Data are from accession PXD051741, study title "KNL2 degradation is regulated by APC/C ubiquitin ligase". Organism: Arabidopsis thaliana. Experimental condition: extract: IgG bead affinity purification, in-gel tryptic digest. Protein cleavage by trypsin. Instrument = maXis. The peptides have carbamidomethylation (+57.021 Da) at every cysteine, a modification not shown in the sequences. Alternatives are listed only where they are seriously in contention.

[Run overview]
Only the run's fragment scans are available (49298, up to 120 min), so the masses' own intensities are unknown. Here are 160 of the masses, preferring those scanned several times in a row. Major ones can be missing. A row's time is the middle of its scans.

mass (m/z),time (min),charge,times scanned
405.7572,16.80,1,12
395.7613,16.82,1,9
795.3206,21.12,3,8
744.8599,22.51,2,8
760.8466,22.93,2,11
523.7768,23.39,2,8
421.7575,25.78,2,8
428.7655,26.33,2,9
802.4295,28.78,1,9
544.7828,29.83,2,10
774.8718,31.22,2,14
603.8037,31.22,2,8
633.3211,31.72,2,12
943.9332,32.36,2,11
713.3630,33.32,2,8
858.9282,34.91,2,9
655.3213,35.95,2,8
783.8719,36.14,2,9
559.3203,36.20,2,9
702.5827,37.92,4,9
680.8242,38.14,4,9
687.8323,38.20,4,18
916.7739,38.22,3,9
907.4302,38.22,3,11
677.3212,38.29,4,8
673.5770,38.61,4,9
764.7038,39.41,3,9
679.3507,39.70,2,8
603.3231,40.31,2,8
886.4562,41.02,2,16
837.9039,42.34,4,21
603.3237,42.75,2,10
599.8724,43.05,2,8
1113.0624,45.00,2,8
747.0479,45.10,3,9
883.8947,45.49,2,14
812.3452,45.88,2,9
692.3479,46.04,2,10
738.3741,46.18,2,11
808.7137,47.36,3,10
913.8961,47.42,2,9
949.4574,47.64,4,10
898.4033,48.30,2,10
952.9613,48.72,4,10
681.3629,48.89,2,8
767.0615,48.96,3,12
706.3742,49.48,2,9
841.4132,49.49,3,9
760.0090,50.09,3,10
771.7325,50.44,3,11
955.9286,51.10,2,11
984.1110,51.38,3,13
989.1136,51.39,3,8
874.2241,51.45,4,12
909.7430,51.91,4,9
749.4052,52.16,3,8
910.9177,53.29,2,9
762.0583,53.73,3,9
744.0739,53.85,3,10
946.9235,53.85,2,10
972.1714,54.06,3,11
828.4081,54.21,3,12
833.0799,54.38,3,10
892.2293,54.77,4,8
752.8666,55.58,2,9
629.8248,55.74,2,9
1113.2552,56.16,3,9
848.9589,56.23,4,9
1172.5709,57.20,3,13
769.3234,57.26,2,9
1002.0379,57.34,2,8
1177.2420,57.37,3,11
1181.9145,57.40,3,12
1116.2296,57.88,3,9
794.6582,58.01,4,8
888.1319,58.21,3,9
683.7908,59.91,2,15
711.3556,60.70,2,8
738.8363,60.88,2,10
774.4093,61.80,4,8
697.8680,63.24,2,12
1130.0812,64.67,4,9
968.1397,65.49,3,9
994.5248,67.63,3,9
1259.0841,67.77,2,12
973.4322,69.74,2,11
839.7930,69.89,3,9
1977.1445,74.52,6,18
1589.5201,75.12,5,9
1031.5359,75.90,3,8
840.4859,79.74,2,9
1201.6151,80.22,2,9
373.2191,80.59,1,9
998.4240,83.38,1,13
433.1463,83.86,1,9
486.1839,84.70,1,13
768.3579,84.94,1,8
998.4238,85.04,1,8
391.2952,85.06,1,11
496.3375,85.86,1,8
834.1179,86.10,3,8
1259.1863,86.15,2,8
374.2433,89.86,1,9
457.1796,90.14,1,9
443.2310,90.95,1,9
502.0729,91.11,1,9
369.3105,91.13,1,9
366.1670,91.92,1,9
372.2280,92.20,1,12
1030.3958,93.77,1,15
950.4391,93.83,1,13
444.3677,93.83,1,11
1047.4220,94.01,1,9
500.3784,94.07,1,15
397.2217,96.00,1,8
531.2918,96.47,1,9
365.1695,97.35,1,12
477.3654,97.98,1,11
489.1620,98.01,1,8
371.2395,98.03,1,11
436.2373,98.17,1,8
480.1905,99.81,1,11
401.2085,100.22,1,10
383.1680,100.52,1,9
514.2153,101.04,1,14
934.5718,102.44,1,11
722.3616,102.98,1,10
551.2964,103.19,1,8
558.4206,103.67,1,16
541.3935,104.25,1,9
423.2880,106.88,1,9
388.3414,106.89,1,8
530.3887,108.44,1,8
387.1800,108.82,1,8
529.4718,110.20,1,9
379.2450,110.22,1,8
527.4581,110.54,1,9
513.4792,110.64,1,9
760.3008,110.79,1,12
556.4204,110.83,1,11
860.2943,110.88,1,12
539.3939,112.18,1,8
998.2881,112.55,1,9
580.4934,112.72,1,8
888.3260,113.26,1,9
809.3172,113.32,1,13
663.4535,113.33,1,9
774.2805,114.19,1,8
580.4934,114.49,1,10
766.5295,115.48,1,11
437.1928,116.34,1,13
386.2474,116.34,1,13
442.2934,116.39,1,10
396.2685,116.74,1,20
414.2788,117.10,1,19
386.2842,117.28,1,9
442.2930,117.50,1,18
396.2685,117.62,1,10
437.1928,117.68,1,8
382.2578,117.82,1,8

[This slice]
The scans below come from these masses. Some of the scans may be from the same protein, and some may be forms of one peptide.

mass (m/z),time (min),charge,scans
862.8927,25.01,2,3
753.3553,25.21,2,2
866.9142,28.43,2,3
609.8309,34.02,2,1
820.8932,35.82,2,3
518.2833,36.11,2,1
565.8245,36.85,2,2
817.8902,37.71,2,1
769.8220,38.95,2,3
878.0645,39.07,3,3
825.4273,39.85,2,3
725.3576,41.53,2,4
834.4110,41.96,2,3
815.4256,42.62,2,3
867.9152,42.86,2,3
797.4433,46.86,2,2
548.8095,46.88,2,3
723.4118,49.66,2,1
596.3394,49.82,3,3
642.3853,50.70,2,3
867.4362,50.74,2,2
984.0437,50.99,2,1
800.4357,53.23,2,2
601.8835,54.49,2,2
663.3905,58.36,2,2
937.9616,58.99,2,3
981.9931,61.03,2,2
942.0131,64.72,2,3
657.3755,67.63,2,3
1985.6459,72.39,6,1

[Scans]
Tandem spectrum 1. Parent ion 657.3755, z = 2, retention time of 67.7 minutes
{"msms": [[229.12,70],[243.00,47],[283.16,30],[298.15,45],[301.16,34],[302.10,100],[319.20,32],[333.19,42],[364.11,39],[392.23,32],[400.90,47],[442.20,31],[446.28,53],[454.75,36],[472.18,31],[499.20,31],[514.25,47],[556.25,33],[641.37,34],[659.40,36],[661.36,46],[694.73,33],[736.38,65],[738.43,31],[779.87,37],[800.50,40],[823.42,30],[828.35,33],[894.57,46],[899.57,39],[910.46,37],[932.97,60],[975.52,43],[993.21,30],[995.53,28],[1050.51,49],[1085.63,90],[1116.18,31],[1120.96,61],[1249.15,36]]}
Explained peaks: {"b2": 229.12, "y2": 333.19, "y3": 446.28, "b5": 514.25, "y6": 800.50, "y7": 899.57, "y9": 1085.63}
Matches:
* IDADVLQLLWK	high, 99%
Protein: SH3 domain-containing protein (TASH3, F4IL68)

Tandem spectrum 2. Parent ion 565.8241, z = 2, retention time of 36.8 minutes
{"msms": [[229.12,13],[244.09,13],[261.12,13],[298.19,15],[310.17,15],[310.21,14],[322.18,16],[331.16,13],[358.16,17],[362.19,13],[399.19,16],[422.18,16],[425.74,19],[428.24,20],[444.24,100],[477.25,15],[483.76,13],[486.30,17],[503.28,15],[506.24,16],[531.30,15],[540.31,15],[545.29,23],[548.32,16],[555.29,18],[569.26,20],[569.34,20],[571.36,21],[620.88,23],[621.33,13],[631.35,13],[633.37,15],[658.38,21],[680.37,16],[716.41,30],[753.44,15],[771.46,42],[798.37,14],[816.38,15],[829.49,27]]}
Explained peaks: {"b2": 261.12, "internal PVL": 310.21, "y4": 444.24, "y5": 545.29, "y6": 658.38, "y7-H2O": 753.44, "y7": 771.46}
Matches:
* YPVLLTPAEK	high, 99%
Protein: Inositol hexakisphosphate and diphosphoinositol-pentakisphosphate kinase VIP1 (VIP1, F4J8C6) (or a close relative)

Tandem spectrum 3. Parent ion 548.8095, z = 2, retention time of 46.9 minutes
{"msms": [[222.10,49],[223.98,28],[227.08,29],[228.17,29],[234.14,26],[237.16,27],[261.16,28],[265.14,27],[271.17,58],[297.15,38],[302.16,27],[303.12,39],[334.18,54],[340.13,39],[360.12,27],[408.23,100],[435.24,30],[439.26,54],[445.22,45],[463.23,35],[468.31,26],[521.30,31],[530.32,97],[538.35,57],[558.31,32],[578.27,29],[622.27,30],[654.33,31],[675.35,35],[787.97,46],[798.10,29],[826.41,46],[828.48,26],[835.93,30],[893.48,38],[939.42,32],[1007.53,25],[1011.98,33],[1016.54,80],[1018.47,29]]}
Explained peaks: {"y3": 261.16, "a3": 334.18, "y4": 408.23, "b4-H2O": 445.22, "b4": 463.23, "y5": 521.30, "b5-H2O": 558.31, "b8": 893.48}
Matches:
* (pyro)-QLHTILFGGK	high, 99%
Protein: DEK domain-containing chromatin-associated protein 4 (DEK4, F4K4Y5)

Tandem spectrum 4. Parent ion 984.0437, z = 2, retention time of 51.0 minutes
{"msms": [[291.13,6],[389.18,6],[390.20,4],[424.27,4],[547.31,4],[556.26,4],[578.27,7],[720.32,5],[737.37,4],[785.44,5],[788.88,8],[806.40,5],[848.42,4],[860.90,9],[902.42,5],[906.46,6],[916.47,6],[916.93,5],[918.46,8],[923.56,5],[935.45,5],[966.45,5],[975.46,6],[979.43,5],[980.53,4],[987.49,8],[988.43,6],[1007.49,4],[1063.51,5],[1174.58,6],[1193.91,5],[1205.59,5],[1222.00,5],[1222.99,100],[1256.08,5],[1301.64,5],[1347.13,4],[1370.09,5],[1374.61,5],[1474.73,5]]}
Explained peaks: {"b8": 923.56, "y13": 1301.64}
Matches:
* LLINVIQEGPVQVSGGESK	low, 60%
* other	low, 40%
Protein: T-complex protein 11 (At1g22930, O23129), if the peptide is right

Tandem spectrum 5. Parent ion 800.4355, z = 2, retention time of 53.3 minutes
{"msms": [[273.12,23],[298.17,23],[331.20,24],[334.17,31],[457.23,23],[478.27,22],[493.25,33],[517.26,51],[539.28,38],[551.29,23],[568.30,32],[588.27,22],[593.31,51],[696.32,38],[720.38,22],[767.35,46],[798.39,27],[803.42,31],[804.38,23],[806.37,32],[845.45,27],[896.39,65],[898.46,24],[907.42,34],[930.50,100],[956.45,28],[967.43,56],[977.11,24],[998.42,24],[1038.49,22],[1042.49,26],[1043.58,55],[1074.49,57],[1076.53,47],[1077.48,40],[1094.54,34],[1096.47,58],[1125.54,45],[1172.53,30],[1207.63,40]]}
Explained peaks: {"y3": 331.20, "b5-H2O": 539.28, "y9": 930.50, "y10": 1043.58}
Matches:
* ETINVIDIGSQVVGR	low, 60%
* other	low, 40%
Protein: Chromosome transmission fidelity protein 18 homolog (CTF18, F4I5S3), if the peptide is right

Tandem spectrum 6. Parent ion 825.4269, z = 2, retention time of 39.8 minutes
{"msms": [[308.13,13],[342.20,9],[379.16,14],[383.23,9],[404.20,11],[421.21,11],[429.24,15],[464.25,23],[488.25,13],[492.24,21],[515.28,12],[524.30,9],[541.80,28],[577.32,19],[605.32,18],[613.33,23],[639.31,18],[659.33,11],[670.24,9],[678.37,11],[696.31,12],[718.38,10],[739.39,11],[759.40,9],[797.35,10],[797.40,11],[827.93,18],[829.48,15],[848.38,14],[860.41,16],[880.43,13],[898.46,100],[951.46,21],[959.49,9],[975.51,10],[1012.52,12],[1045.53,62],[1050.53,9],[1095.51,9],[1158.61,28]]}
Explained peaks: {"internal SGY": 308.13, "internal ASGY": 379.16, "y4": 429.24, "a5": 464.25, "b5": 492.24, "b6": 605.32, "y6": 613.33, "y9": 898.46, "y10": 1045.53, "y11": 1158.61}
Matches:
* IASGYIFPSTPSPNAK	fairly high, 90%
Protein: Emb|CAB71880.1 (MNU2, Q9FIC2)

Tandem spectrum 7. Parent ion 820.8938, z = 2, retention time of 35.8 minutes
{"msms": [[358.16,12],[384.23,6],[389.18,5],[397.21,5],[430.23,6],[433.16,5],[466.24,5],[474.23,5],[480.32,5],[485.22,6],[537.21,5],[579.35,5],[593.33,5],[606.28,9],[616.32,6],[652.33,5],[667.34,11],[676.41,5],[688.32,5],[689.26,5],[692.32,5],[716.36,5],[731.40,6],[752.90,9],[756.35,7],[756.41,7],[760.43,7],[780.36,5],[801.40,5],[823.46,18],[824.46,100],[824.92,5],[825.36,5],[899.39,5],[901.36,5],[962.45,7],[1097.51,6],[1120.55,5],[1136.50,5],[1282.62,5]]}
Explained peaks: {"b3": 358.16, "y5": 667.34, "y10": 1097.51}
Matches:
* DEIVSNSASAPM(ox)YLK	low, 60%
* other	low, 40%
Protein: hypothetical protein (AT9943_LOCUS15160, A0A7G2EYF9), if the peptide is right

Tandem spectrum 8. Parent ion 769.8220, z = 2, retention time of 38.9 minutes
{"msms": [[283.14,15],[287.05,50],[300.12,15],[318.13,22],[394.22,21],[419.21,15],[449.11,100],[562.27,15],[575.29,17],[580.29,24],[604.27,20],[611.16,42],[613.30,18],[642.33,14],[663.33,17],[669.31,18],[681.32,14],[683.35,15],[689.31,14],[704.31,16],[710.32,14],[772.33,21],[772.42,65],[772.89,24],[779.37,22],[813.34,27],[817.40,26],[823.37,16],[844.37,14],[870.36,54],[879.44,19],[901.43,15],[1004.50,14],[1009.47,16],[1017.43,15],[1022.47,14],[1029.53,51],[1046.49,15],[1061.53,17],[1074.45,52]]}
Explained peaks: {"b3-H2O": 300.12, "b3": 318.13, "b8": 813.34, "y8": 870.36, "y9": 1017.43, "y10": 1074.45}
Matches:
* SETFGFGSYGEDSR	fairly high, 90%
Protein: hypothetical protein (AT9943_LOCUS15160, A0A7G2EYF9)

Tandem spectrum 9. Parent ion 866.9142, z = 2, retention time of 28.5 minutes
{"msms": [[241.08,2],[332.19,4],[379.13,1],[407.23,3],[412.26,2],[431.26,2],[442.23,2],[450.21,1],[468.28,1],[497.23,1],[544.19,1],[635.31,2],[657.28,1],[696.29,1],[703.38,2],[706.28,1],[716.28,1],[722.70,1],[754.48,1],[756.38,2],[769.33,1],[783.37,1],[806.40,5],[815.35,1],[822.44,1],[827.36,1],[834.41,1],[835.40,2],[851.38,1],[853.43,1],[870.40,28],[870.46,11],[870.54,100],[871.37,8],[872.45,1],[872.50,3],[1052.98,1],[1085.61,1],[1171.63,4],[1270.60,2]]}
Explained peaks: {"b2-H2O": 241.08, "y3": 332.19, "y4": 431.26, "b5-H2O": 544.19, "y7": 754.48, "y11": 1171.63}
Matches:
* EESSESSQDPILVGQK	fairly high, 90%
Protein: Emb|CAB71880.1 (MNU2, Q9FIC2)

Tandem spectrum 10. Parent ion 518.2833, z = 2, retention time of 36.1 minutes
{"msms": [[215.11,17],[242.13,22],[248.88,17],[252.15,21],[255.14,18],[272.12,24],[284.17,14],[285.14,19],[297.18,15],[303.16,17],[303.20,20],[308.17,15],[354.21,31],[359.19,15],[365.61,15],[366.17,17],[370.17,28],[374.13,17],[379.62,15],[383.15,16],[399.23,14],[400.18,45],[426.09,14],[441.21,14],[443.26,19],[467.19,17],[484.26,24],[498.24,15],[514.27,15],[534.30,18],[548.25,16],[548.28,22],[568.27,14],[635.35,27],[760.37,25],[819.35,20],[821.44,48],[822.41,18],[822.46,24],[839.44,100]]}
Explained peaks: {"y3-NH3": 354.21, "b5-H2O": 484.26, "y4": 534.30, "y5": 635.35, "y7-H2O": 821.44, "y7-NH3": 822.41, "y7": 839.44}
Matches:
* VPGFTYPVR	fairly high, 90%
Protein: DExH-box ATP-dependent RNA helicase DExH6 (HVT1, F4INY4) (or a close relative)

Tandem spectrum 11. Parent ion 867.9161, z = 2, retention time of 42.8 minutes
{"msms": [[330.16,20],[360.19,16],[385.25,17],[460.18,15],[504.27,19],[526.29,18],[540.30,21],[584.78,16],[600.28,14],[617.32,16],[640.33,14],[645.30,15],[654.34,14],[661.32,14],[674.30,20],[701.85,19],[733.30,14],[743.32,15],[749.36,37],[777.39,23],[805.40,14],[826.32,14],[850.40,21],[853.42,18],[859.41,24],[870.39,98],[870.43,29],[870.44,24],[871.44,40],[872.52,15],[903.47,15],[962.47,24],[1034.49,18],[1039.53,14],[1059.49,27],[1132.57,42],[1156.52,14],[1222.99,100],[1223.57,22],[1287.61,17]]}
Explained peaks: {"b3": 330.16, "y4": 504.27, "precursor-NH3++": 859.41, "y8": 962.47, "y10": 1132.57}
Matches:
* DLTSGEGLETEVVEEK	fairly high, 90%
Protein: COP1-interacting protein 4 (CIP4, Q9C5U5)

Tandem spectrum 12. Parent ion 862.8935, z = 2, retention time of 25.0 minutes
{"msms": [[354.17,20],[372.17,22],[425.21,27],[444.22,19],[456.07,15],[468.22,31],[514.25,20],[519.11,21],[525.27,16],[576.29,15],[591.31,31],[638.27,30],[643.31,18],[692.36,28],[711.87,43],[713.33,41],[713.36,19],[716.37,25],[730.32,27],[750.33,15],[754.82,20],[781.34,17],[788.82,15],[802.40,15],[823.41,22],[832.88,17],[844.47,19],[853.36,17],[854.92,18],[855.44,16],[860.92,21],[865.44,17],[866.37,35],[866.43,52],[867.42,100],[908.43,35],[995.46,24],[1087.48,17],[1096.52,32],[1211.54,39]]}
Explained peaks: {"b3-H2O": 354.17, "b3": 372.17, "b4-H2O": 425.21, "b5": 514.25, "y5": 591.31, "y6": 692.36, "b7": 730.32, "y8": 908.43, "y9": 995.46, "y10": 1096.52, "y11": 1211.54}
Matches:
* ELEAADTSSETVDTTR	fairly high, 90%
Protein: Uncharacterized protein T13M11.5 (T13M11.5, Q9SYA5)

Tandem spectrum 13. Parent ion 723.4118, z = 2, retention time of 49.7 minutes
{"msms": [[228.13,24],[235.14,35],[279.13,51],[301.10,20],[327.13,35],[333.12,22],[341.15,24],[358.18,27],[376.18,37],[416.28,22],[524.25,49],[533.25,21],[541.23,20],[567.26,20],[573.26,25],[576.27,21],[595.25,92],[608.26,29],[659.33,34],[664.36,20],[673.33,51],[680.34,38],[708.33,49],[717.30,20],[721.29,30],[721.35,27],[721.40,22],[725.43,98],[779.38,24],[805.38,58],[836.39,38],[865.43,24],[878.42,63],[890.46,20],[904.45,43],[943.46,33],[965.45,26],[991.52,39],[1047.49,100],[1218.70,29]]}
Explained peaks: {"b2": 228.13, "y4": 416.28, "y12": 1218.70}
Matches:
* VQSSATETLLGVLK	low, 60%
* other	low, 40%
Protein: hypothetical protein (AT9943_LOCUS13890, A0A7G2ETH0), if the peptide is right

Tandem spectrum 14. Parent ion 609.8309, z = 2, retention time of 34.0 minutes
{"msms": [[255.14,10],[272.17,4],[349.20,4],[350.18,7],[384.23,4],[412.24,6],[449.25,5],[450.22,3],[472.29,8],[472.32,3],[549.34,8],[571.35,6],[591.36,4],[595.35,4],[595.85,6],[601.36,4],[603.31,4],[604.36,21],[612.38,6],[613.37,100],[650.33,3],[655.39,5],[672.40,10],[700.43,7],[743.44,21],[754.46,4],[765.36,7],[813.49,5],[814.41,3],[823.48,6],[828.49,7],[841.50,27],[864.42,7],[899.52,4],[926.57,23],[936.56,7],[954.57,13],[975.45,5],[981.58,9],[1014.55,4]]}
Explained peaks: {"y4": 450.22, "y6": 650.33, "y7": 765.36, "y8": 864.42, "y9-NH3": 975.45}
Matches:
* LLQVDSLDTSK	fairly high, 90%
Protein: E3 ubiquitin-protein ligase BRE1-like 2 (HUB2, Q9C895)

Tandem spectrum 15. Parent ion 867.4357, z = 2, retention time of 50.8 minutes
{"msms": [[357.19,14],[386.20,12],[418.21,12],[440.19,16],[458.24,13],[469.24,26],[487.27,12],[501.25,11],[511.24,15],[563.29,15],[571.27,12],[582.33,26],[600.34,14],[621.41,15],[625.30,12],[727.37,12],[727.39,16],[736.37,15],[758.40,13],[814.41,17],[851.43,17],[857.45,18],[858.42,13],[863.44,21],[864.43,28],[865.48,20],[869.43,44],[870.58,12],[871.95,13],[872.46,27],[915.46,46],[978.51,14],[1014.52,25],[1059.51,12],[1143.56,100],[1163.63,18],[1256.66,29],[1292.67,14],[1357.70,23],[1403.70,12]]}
Explained peaks: {"y10++": 582.33, "precursor-H2O++": 858.42, "y7": 865.48, "y10": 1163.63, "y11": 1292.67, "y12-NH3": 1403.70}
Matches:
* AGANQEALNYLDIVDK	low, 60%
* other	low, 40%
Protein: E3 ubiquitin-protein ligase BRE1-like 2 (HUB2, Q9C895), if the peptide is right

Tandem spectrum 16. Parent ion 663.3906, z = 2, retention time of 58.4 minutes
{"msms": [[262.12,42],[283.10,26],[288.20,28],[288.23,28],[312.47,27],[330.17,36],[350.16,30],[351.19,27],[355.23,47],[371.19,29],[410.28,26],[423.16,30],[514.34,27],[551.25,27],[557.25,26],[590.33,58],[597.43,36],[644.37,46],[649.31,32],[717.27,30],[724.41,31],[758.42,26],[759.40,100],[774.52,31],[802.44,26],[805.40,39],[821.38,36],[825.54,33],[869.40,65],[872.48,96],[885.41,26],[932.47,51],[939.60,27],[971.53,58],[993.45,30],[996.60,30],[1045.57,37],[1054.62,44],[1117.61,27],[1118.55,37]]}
Explained peaks: {"y2": 288.20, "b4": 355.23, "y7-H2O++": 371.19, "y6": 644.37, "y7": 759.40, "y8": 872.48}
Matches:
* ALGLVLDLGGEIR	fairly high, 90%
Protein: Polyribonucleotide nucleotidyltransferase 2, mitochondrial (PNP2, Q9S7G6)

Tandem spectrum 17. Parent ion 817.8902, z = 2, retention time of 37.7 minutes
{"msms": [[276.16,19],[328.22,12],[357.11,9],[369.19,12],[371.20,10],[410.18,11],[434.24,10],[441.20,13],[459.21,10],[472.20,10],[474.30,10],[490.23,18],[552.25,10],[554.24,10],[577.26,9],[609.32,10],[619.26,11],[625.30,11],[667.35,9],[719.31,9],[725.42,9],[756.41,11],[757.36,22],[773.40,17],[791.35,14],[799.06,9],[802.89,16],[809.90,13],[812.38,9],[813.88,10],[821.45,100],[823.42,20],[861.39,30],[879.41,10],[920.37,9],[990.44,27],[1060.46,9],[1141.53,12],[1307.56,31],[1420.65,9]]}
Explained peaks: {"b3": 328.22, "y4": 490.23, "y5": 619.26, "y7": 861.39, "y8": 990.44, "y9-NH3": 1060.46, "y11": 1307.56, "y12": 1420.65}
Matches:
* TLLETSELEEEDAR	fairly high, 90%
Protein: SH3 domain-containing protein (TASH3, F4IL68)

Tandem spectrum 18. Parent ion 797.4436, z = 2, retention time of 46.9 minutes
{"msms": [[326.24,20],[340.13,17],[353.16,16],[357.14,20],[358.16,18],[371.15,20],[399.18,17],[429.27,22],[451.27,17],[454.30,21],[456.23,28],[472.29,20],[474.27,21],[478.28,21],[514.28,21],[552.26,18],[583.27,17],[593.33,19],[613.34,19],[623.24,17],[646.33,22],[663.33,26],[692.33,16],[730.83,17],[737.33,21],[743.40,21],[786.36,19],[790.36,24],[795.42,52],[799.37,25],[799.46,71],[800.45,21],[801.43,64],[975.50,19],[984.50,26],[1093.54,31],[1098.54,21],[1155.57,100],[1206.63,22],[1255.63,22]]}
Explained peaks: {"y10": 984.50, "y11": 1098.54, "y12": 1155.57}
Matches:
* ILLVGNSGSGTSTIFK	low, 60%
* other	low, 40%
Protein: Extra-large guanine nucleotide-binding protein 1 (XLG1, O80462), if the peptide is right

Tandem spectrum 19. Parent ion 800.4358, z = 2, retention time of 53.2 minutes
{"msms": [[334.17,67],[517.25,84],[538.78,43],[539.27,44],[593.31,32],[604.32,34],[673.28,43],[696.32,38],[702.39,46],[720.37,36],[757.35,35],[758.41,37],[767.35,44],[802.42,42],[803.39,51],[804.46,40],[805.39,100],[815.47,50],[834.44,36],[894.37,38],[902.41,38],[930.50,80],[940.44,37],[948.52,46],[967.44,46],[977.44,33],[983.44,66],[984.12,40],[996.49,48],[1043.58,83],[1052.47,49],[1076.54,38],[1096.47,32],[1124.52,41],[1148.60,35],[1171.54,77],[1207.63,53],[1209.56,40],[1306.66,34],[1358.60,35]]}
Explained peaks: {"b5-H2O": 539.27, "y7": 702.39, "y8": 815.47, "y9": 930.50, "y10": 1043.58}
Matches:
* ETINVIDIGSQVVGR	fairly high, 90%
Protein: Chromosome transmission fidelity protein 18 homolog (CTF18, F4I5S3)

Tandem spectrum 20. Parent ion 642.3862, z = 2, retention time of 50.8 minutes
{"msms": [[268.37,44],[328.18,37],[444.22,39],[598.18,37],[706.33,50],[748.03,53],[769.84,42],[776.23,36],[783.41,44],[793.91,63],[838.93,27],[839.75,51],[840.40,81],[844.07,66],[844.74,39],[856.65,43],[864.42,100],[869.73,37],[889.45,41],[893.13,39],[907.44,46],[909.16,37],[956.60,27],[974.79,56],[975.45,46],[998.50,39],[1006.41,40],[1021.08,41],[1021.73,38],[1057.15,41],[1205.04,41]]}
Explained peaks: none
Matches: no reliable match

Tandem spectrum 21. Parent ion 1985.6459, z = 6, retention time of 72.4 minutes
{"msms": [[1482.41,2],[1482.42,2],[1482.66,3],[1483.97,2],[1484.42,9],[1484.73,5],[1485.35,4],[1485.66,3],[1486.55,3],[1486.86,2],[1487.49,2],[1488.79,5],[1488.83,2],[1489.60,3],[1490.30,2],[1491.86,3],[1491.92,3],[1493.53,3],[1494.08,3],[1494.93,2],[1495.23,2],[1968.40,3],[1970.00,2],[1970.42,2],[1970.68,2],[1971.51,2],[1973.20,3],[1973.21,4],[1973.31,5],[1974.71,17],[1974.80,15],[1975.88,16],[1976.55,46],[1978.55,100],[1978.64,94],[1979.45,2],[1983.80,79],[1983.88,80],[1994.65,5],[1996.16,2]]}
Explained peaks: none
Matches: no reliable match

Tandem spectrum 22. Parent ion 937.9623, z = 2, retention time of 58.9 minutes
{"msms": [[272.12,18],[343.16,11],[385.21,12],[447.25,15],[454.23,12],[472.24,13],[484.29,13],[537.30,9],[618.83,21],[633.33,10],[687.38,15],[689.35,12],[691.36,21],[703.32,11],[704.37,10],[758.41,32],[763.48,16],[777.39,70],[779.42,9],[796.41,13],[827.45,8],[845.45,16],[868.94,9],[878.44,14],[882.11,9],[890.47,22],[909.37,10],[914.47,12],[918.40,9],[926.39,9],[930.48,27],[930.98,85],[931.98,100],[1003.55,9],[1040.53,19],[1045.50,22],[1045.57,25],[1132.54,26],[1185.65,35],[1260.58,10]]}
Explained peaks: {"b4": 484.29, "y6": 704.37, "y9": 1045.50, "y10": 1132.54, "y11": 1260.58}
Matches:
* ALIWMQSPDESLDELK	fairly high, 90%
Protein: SH3 domain-containing protein (TASH3, F4IL68)

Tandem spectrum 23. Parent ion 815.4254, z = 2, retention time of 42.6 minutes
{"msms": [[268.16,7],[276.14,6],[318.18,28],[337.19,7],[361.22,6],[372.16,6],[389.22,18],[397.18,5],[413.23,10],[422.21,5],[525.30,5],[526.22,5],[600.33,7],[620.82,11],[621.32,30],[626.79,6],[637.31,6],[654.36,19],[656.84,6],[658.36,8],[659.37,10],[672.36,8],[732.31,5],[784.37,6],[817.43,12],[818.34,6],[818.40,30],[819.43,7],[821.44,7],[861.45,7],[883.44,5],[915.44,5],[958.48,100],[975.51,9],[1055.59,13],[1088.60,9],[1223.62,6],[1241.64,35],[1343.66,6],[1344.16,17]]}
Explained peaks: {"b3": 318.18, "a4": 361.22, "b4": 389.22, "y9-H2O++": 422.21, "y13++": 621.32, "b7-H2O": 654.36, "y14++": 656.84, "y7": 659.37, "b7": 672.36, "y10": 958.48, "y13-H2O": 1223.62, "y13": 1241.64}
Matches:
* LGFAPSVPDSPVSAGTK	fairly high, 90%
Protein: Polyribonucleotide nucleotidyltransferase 2, mitochondrial (PNP2, Q9S7G6)

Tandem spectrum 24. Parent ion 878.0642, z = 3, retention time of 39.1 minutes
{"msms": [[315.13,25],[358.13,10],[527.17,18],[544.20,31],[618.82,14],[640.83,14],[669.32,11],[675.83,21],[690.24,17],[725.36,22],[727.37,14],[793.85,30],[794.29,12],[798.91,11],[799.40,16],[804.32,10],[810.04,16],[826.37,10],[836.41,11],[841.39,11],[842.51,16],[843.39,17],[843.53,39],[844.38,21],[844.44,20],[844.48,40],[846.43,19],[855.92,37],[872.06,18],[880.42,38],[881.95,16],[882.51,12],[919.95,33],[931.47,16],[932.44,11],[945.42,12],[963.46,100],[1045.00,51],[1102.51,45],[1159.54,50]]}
Explained peaks: {"b3": 315.13, "internal QND": 358.13, "b5-NH3": 527.17, "b5": 544.20, "y11++": 675.83, "y12++": 725.36, "b7": 794.29, "y13++": 798.91, "y14++": 855.92, "precursor-H2O+++": 872.06, "y15++": 919.95, "y16-CH4SO++": 931.47, "y16++": 963.46, "y17++": 1045.00, "y18++": 1102.51, "y19++": 1159.54}
Matches:
* GEQNDYSQNFVDTGM(ox)RPQNFIR	fairly high, 90%
Protein: hypothetical protein (AT9943_LOCUS15160, A0A7G2EYF9)

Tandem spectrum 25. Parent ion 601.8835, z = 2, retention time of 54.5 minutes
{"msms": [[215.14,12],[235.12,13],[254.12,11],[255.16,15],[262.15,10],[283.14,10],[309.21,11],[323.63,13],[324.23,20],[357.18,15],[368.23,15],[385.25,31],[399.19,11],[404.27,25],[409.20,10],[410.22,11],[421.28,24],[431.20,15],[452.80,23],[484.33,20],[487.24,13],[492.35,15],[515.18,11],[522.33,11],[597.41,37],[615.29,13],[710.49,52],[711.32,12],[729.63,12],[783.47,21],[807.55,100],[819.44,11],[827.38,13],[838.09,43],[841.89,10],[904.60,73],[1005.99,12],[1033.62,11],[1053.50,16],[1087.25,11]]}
Explained peaks: {"internal PLL": 324.23, "y3-NH3": 368.23, "y3": 385.25, "y7++": 404.27, "internal LPPL": 421.28, "y8++": 452.80, "y4": 484.33, "y5": 597.41, "y6": 710.49, "y7": 807.55, "y8": 904.60}
Matches:
* ANLPPLLVPLR	high, 99%
Protein: RNA cytidine acetyltransferase 1 (At1g10490, Q9XIK4)

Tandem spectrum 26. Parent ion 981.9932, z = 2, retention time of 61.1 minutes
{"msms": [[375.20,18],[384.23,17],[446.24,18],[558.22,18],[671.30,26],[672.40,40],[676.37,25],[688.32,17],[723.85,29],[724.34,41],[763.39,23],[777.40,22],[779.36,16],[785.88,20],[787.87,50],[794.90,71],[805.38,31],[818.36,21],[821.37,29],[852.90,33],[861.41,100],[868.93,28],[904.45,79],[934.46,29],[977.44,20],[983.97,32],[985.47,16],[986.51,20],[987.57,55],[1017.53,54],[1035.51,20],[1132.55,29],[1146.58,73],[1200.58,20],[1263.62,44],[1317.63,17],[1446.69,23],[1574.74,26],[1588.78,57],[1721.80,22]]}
Explained peaks: {"b3": 375.20, "y6": 676.37, "y7": 763.39, "y15-H2O++": 785.88, "y15++": 794.90, "y9": 934.46, "y10": 1035.51, "b11": 1200.58, "y12": 1263.62, "y15": 1588.78}
Matches:
* INFPEVDLTGNSPDGFLK	fairly high, 90%
Protein: RNA cytidine acetyltransferase 1 (At1g10490, Q9XIK4)

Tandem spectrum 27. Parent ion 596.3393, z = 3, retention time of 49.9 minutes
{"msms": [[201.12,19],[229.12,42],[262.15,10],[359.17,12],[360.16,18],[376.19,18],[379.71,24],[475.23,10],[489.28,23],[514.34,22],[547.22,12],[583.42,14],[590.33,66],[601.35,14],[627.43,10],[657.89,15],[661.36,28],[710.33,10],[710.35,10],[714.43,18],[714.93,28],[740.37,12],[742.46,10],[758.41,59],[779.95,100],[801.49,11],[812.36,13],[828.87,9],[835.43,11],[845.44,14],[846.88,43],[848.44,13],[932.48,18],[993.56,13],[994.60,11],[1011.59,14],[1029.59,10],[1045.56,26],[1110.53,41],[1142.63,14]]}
Explained peaks: none
Matches: unassigned

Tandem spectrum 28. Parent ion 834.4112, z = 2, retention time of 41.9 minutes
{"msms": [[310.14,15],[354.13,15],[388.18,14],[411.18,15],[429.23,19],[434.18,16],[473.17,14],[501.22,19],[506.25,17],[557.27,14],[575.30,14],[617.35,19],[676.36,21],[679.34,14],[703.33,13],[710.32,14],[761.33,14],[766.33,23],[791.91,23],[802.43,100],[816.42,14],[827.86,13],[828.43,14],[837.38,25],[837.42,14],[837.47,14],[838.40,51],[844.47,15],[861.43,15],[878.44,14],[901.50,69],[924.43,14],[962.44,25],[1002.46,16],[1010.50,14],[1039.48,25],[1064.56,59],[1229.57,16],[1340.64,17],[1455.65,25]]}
Explained peaks: {"y5": 617.35, "b6-CH4SO": 703.33, "y7": 802.43, "y8": 901.50, "y9": 1064.56, "y11": 1340.64, "y12": 1455.65}
Matches:
* VLDEM(ox)YVGQDELIK	fairly high, 90%
Protein: SH3 domain-containing protein (TASH3, F4IL68)

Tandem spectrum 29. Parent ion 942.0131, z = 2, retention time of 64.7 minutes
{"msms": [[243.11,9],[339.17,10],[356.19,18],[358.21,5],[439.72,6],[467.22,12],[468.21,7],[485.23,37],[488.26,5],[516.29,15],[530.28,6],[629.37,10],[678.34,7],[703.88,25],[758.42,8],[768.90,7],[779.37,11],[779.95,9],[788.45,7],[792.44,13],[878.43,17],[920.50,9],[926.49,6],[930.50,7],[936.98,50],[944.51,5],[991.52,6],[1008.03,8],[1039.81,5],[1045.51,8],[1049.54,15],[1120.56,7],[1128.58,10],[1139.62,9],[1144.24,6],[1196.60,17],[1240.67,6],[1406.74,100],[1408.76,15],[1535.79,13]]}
Explained peaks: {"b5": 530.28, "y5": 629.37, "y10": 1139.62, "y11": 1240.67}
Matches:
* LSTDILTGENPLPIPFR	fairly high, 90%
Protein: hypothetical protein (AT9943_LOCUS13890, A0A7G2ETH0)

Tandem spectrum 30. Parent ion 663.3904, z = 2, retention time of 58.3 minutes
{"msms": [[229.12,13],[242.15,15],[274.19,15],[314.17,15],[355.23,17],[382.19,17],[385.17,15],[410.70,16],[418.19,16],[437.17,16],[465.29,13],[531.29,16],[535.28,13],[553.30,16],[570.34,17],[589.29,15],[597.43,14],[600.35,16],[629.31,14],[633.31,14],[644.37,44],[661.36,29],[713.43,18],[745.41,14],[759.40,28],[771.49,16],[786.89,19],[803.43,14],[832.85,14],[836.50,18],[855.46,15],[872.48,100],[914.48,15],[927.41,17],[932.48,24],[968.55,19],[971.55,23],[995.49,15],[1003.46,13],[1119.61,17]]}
The same precursor as scan 16 and at about the same time. Recurring here: scan 16's b4, y6, y7 and y8.
Explained peaks: {"b3": 242.15, "b4": 355.23, "y5": 531.29, "y6": 644.37, "y7": 759.40, "y8-NH3": 855.46, "y8": 872.48, "y9": 971.55}
Matches:
* ALGLVLDLGGEIR	high, 99%
Protein: Polyribonucleotide nucleotidyltransferase 2, mitochondrial (PNP2, Q9S7G6)

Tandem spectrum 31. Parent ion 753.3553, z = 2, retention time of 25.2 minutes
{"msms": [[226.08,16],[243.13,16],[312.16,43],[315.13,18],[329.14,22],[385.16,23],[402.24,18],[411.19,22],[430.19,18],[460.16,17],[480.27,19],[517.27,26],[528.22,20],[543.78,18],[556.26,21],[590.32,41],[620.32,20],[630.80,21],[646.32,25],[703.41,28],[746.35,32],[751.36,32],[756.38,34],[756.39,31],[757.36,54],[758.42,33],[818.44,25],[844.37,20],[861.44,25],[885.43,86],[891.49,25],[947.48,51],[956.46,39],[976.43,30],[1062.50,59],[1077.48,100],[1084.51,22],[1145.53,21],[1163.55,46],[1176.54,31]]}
Explained peaks: {"b3-H2O": 312.16, "y3": 402.24, "y4": 517.27, "y5": 646.32, "y7-NH3": 844.37, "y8": 976.43, "y9": 1077.48, "y10": 1176.54}
Matches:
* ISEVTDNTEDLNR	high, 99%
Protein: COP1-interacting protein 4 (CIP4, Q9C5U5)

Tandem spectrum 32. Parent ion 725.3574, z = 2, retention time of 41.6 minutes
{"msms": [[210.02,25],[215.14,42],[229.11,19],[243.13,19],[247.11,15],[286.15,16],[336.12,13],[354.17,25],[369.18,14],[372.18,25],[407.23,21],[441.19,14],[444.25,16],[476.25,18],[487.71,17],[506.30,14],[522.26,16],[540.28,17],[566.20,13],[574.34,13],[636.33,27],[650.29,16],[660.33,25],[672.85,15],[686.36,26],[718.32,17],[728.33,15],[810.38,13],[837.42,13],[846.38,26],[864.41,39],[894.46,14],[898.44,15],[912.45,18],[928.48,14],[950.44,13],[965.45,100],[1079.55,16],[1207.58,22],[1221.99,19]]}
Explained peaks: {"a2": 215.14, "b2": 243.13, "b3-H2O": 354.17, "b3": 372.18, "y3": 407.23, "y7": 864.41, "y8": 965.45, "y10": 1207.58}
Matches:
* ELELTNVEDYPK	high, 99%
Protein: hypothetical protein (AT9943_LOCUS15160, A0A7G2EYF9)

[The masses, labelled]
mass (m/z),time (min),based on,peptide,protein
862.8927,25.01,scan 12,ELEAADTSSETVDTTR,T13M11.5
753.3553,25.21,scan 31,ISEVTDNTEDLNR,CIP4
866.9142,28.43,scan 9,EESSESSQDPILVGQK,MNU2
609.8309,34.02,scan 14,LLQVDSLDTSK,HUB2
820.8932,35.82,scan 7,DEIVSNSASAPM(ox)YLK (uncertain),"hypothetical protein (A0A7G2EYF9), if the peptide is right"
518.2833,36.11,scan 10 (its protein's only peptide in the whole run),VPGFTYPVR,HVT1 (or a close relative) (rests on one peptide)
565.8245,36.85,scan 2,YPVLLTPAEK,VIP1 (or a close relative)
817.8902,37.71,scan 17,TLLETSELEEEDAR,TASH3
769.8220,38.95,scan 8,SETFGFGSYGEDSR,hypothetical protein (A0A7G2EYF9)
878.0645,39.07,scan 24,GEQNDYSQNFVDTGM(ox)RPQNFIR,hypothetical protein (A0A7G2EYF9)
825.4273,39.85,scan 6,IASGYIFPSTPSPNAK,MNU2
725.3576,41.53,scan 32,ELELTNVEDYPK,hypothetical protein (A0A7G2EYF9)
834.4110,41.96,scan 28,VLDEM(ox)YVGQDELIK,TASH3
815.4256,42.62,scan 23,LGFAPSVPDSPVSAGTK,PNP2
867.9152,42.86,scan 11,DLTSGEGLETEVVEEK,CIP4
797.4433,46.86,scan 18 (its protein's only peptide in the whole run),ILLVGNSGSGTSTIFK (uncertain),"XLG1, if the peptide is right (rests on one peptide)"
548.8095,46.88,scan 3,(pyro)-QLHTILFGGK,DEK4
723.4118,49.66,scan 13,VQSSATETLLGVLK (uncertain),"hypothetical protein (A0A7G2ETH0), if the peptide is right"
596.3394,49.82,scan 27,unknown,-
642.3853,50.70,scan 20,unknown,-
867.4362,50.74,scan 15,AGANQEALNYLDIVDK (uncertain),"HUB2, if the peptide is right"
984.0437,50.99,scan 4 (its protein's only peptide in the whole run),LLINVIQEGPVQVSGGESK (uncertain),"T-complex protein 11 (O23129), if the peptide is right (rests on one peptide)"
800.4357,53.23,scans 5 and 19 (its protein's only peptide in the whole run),ETINVIDIGSQVVGR,CTF18 (rests on one peptide)
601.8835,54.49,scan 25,ANLPPLLVPLR,At1g10490
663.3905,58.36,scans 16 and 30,ALGLVLDLGGEIR,PNP2
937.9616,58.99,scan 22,ALIWMQSPDESLDELK,TASH3
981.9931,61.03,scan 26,INFPEVDLTGNSPDGFLK,At1g10490
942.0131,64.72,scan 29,LSTDILTGENPLPIPFR,hypothetical protein (A0A7G2ETH0)
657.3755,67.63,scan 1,IDADVLQLLWK,TASH3
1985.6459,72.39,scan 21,unknown,-

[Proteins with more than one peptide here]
- Scans 1, 17, 22 and 28: 4 peptides of SH3 domain-containing protein (TASH3, F4IL68). These scans cover residues 583-598, 651-661, 851-864 and 1024-1037 of its 1198 residues.
- Scans 6 and 9: 2 peptides of Emb|CAB71880.1 (MNU2, Q9FIC2). These scans cover residues 422-437 and 797-812 of its 924 residues.
- Scans 8, 24 and 32: 3 peptides of hypothetical protein (AT9943_LOCUS15160, A0A7G2EYF9). These scans cover residues 312-325 and 533-566 of its 931 residues. Scan 7 may belong here too.
- Scans 11 and 31: 2 peptides of COP1-interacting protein 4 (CIP4, Q9C5U5). These scans cover residues 136-151 and 660-672 of its 915 residues.
- Scans 16, 23 and 30: 2 peptides of Polyribonucleotide nucleotidyltransferase 2, mitochondrial (PNP2, Q9S7G6). These scans cover residues 32-48 and 937-949 of its 991 residues.
- Scans 25 and 26: 2 peptides of RNA cytidine acetyltransferase 1 (At1g10490, Q9XIK4). These scans cover residues 683-693 and 799-816 of its 1028 residues.